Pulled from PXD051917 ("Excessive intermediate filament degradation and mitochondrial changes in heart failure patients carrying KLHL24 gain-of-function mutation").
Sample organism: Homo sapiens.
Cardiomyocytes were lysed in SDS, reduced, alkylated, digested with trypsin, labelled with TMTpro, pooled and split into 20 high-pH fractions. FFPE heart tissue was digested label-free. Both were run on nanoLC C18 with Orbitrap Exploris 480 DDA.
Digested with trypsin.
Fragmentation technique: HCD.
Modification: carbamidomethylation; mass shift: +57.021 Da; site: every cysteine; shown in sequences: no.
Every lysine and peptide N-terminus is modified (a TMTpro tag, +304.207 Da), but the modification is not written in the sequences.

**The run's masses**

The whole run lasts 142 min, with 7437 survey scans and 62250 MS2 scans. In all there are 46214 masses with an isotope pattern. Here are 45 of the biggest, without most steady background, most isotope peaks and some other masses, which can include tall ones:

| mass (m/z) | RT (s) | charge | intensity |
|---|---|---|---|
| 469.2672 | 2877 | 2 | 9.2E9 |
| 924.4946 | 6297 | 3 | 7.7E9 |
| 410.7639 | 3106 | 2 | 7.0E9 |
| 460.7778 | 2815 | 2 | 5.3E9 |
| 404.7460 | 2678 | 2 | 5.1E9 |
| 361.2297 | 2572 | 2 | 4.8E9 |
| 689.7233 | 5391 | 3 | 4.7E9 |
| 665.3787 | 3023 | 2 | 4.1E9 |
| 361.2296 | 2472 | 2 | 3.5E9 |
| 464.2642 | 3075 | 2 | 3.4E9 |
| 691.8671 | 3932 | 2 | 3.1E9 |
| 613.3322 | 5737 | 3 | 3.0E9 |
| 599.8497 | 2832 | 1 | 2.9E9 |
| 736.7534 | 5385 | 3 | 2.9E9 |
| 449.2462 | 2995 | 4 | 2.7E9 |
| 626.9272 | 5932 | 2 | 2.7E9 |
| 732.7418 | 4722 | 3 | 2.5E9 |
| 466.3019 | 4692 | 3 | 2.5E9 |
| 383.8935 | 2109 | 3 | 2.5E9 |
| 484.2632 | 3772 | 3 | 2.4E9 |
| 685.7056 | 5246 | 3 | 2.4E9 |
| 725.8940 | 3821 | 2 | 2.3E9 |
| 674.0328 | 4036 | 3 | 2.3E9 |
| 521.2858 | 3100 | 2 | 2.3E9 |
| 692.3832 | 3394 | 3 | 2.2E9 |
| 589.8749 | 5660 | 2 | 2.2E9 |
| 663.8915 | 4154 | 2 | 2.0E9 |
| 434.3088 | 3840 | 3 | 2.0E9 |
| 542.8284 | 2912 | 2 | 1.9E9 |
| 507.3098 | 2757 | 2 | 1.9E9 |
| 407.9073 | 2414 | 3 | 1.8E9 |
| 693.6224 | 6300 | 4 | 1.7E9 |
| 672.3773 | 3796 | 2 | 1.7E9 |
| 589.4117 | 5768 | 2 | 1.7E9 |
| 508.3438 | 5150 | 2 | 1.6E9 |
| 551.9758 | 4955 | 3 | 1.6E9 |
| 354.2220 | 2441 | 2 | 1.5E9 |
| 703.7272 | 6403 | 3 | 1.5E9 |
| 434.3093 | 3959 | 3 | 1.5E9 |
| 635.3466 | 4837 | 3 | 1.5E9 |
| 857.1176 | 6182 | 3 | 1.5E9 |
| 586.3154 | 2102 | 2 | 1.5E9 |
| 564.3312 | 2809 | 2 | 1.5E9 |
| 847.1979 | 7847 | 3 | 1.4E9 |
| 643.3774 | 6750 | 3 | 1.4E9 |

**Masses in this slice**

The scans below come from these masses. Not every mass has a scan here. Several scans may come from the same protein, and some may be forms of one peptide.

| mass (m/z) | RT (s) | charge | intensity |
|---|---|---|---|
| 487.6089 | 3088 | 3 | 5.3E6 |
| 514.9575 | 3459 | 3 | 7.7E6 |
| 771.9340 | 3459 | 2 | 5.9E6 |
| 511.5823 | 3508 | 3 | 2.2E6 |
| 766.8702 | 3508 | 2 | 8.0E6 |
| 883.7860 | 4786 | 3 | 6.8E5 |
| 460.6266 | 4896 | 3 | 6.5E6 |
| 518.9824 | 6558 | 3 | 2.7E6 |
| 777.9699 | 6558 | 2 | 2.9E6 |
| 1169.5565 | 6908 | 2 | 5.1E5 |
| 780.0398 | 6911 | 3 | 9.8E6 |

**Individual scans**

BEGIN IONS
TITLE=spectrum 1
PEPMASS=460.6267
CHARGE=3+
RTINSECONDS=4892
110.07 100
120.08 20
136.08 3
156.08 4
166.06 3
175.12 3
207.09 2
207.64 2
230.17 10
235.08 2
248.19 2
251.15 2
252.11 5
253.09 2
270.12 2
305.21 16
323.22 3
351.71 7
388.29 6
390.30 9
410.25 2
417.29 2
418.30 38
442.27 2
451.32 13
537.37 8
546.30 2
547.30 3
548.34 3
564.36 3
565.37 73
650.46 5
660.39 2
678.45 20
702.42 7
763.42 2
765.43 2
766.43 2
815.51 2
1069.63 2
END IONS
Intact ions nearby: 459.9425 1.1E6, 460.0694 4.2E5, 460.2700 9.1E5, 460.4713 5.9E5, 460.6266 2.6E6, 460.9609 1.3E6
Sequence: unknown

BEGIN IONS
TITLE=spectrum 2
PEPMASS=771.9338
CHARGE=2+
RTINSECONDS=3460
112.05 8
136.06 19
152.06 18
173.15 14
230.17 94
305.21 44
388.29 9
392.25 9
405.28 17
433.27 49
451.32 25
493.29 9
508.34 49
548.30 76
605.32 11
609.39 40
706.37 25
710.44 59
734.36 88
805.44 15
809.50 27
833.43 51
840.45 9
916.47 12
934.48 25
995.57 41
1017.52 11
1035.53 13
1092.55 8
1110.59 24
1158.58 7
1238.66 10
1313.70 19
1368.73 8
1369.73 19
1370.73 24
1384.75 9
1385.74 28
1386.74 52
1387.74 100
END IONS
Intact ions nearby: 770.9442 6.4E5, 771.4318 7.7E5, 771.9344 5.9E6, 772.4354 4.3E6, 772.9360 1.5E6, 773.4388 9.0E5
Sequence: QDGEVTTGK
Match probability: 99%
Fragment ions: 305.21: intact tag, 405.28: a1, 433.27: b1, 451.32: y1, 508.34: y2, 548.30: b2, 605.32: b3, 609.39: y3, 706.37: a4, 710.44: y4, 734.36: b4, 805.44: a5, 809.50: y5, 833.43: b5, 916.47: b6-H2O, 934.48: b6, 995.57: y7, 1017.52: b7-H2O, 1035.53: b7, 1092.55: b8, 1110.59: y8

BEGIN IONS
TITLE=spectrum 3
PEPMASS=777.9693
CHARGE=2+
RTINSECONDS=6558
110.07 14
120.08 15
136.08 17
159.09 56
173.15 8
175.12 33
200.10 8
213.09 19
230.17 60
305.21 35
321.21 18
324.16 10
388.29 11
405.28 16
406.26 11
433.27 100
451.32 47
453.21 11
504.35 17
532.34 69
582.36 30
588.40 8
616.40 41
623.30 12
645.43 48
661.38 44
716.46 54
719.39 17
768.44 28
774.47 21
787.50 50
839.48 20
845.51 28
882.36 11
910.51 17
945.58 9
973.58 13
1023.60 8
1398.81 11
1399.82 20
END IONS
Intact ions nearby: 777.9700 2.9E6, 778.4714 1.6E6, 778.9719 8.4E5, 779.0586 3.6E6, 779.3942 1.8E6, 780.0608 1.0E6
Sequence: QVLAAWMK
Match probability: 99%
Fragment ions: 159.09: W immonium, 305.21: intact tag, 405.28: a1, 433.27: b1, 451.32: y1, 504.35: a2, 532.34: b2, 582.36: y2, 645.43: b3, 716.46: b4, 768.44: y3, 787.50: b5, 839.48: y4, 910.51: y5, 945.58: a6, 973.58: b6, 1023.60: y6

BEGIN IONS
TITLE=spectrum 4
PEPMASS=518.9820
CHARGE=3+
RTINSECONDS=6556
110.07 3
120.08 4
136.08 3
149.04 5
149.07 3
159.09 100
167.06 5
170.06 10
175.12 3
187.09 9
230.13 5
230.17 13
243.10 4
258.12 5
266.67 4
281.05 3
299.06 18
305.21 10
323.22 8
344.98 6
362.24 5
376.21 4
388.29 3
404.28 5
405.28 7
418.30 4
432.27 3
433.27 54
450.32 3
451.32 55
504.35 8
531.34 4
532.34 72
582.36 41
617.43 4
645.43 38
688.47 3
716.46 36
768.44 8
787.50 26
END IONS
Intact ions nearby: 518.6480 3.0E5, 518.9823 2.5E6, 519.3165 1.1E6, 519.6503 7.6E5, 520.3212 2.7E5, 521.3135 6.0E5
Same neutral mass as scan 3, in a different charge state and at about the same time. The peaks in common include scan 3's b1, b2, b3, b4, b5, y1, y2 and y3.
Sequence: QVLAAWMK
Match probability: 99%
Fragment ions: 159.09: W immonium, 230.13: internal AW-CO, 258.12: internal AW, 305.21: intact tag, 376.21: y3-NH3^2, 405.28: a1, 433.27: b1, 451.32: y1, 504.35: a2, 532.34: b2, 582.36: y2, 617.43: a3, 645.43: b3, 688.47: a4, 716.46: b4, 768.44: y3, 787.50: b5

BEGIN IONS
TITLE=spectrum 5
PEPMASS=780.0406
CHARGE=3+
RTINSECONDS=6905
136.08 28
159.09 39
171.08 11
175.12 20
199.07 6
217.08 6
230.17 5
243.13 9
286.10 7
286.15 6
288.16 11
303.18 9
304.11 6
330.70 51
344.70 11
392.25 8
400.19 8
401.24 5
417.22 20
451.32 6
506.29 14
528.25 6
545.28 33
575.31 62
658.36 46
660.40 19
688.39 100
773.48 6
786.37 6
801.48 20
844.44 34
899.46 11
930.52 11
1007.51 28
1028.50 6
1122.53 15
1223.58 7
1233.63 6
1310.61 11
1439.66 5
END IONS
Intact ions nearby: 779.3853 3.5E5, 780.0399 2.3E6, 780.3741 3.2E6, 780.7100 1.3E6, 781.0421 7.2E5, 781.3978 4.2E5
Sequence: SNS(ph)LLESTDYWLQNQR
Match probability: 99%
Fragment ions: 136.08: Y immonium, 159.09: W immonium, 175.12: y1, 199.07: internal ES-H2O, 217.08: internal ES, 243.13: internal LE, 286.10: internal STD-H2O, 286.15: y2-NH3, 303.18: y2, 304.11: internal STD, 392.25: b1, 400.19: y3-NH3, 417.22: y3, 506.29: b2, 528.25: y4-NH3, 545.28: y4, 575.31: b3-H3PO4, 658.36: y5, 688.39: b4-H3PO4, 786.37: b4, 801.48: b5-H3PO4, 844.44: y6, 899.46: b5, 930.52: b6-H3PO4, 1007.51: y7, 1028.50: b6, 1122.53: y8, 1223.58: y9, 1233.63: b9-H3PO4, 1310.61: y10, 1439.66: y11

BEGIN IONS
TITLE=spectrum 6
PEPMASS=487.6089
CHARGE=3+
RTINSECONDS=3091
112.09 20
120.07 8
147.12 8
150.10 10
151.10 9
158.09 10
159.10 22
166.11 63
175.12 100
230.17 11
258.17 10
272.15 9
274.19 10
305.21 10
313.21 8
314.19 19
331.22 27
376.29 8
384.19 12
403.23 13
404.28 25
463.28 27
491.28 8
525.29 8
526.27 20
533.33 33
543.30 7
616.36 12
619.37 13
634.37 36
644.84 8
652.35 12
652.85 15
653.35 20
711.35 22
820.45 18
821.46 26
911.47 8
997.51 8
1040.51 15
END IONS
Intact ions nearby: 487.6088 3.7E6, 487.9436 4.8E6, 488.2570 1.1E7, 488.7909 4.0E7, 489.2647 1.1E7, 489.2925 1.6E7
Sequence: VETVGQPDRR
Match probability: 99%
Fragment ions: 112.09: R-NH3 immonium, 158.09: y1-NH3, 166.11: y2^2, 175.12: y1, 272.15: y4^2, 305.21: intact tag, 313.21: y2-H2O, 314.19: y2-NH3, 331.22: y2, 376.29: a1, 404.28: b1, 525.29: y4-H2O, 526.27: y4-NH3, 533.33: b2, 543.30: y4, 616.36: b3-H2O, 634.37: b3, 653.35: y5-H2O, 711.35: y6-NH3, 911.47: y8-NH3, 1040.51: y9-NH3

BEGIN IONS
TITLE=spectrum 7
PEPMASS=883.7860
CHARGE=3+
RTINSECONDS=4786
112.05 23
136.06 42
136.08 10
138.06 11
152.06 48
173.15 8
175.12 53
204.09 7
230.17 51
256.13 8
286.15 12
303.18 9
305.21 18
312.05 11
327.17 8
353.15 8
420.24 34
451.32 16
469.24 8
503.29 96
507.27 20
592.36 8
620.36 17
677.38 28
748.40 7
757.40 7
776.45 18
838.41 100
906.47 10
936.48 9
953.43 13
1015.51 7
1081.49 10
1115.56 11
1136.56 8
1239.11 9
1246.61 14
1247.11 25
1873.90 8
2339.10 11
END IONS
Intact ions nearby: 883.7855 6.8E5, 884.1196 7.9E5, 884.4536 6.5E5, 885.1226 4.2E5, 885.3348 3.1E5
Sequence: DSIGVCAEKQDGYDSLQR
Match probability: 99%
Fragment ions: 136.08: Y immonium, 175.12: y1, 286.15: y2-NH3, 303.18: y2, 305.21: intact tag, 420.24: b1, 503.29: y4, 507.27: b2, 592.36: a3, 620.36: b3, 677.38: b4, 748.40: y10-H2O^2, 757.40: y10^2, 776.45: b5, 838.41: y7, 906.47: b11^2, 936.48: b6, 953.43: y8, 1015.51: y15^2, 1081.49: y9, 1115.56: y17^2, 1136.56: b8, 1873.90: y13

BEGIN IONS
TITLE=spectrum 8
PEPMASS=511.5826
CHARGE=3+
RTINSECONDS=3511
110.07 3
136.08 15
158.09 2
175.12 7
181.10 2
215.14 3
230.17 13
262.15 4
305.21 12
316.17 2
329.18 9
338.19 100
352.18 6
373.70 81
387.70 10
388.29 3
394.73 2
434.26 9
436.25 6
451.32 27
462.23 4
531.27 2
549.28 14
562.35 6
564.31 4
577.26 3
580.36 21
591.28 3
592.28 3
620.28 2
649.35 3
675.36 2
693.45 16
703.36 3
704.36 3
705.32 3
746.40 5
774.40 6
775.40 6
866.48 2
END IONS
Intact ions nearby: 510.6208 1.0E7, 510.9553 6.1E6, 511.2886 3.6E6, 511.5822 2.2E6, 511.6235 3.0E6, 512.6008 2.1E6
Sequence: MQTYQDAESR
Match probability: 90%
Fragment ions: 136.08: Y immonium, 158.09: y1-NH3, 175.12: y1, 262.15: y2, 305.21: intact tag, 436.25: b1, 462.23: y4, 564.31: b2, 577.26: y5, 705.32: y6

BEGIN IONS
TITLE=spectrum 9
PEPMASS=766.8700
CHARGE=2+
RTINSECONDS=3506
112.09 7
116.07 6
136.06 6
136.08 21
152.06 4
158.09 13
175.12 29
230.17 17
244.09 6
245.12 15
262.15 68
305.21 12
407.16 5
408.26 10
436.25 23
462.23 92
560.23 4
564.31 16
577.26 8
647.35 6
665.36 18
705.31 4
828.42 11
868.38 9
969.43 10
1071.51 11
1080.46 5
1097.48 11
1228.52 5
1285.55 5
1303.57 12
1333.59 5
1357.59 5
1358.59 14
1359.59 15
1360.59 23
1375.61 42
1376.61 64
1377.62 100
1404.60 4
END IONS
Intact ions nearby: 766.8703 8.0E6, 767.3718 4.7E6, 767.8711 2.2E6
The same neutral mass as scan 8, at another charge and at about the same time. The peaks in common include that scan's b1, b2, y1, y2, y4, y5 and y6.
Sequence: MQTYQDAESR
Match probability: 99%
Fragment ions: 112.09: R-NH3 immonium, 136.08: Y immonium, 158.09: y1-NH3, 175.12: y1, 244.09: internal QD, 245.12: y2-NH3, 262.15: y2, 305.21: intact tag, 407.16: internal YQD, 408.26: a1, 436.25: b1, 462.23: y4, 560.23: y5-NH3, 564.31: b2, 577.26: y5, 647.35: b3-H2O, 665.36: b3, 705.31: y6, 828.42: b4, 868.38: y7, 969.43: y8, 1071.51: b6, 1080.46: y9-NH3, 1097.48: y9

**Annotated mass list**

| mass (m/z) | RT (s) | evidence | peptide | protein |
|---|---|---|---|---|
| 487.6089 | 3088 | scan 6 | VETVGQPDRR | CRLF3 |
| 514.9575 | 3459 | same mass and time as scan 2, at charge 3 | QDGEVTTGK | SPHKAP |
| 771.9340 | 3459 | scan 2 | QDGEVTTGK | SPHKAP |
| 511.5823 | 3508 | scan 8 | MQTYQDAESR | NT5DC2 |
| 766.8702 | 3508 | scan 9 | MQTYQDAESR | NT5DC2 |
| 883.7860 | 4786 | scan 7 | DSIGVCAEKQDGYDSLQR | CRLF3 |
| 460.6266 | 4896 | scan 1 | unknown | - |
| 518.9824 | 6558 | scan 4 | QVLAAWMK | NT5DC2 |
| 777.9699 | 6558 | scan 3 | QVLAAWMK | NT5DC2 |
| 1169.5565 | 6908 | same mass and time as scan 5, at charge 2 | SNS(ph)LLESTDYWLQNQR | SPHKAP |
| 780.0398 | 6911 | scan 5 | SNS(ph)LLESTDYWLQNQR | SPHKAP |

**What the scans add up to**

- Scans 2 and 5: 2 peptides of A-kinase anchor protein SPHKAP (SPHKAP, Q2M3C7). These scans cover residues 50-65 and 382-390 of its 1700 residues.
- Scans 3, 4, 8 and 9: 2 peptides of 5'-nucleotidase domain-containing protein 2 (NT5DC2, Q9H857). These scans cover residues 411-428 of its 520 residues.
- Scans 6 and 7: 2 peptides of Cytokine receptor-like factor 3 (CRLF3, Q8IUI8). These scans cover residues 321-348 of its 442 residues.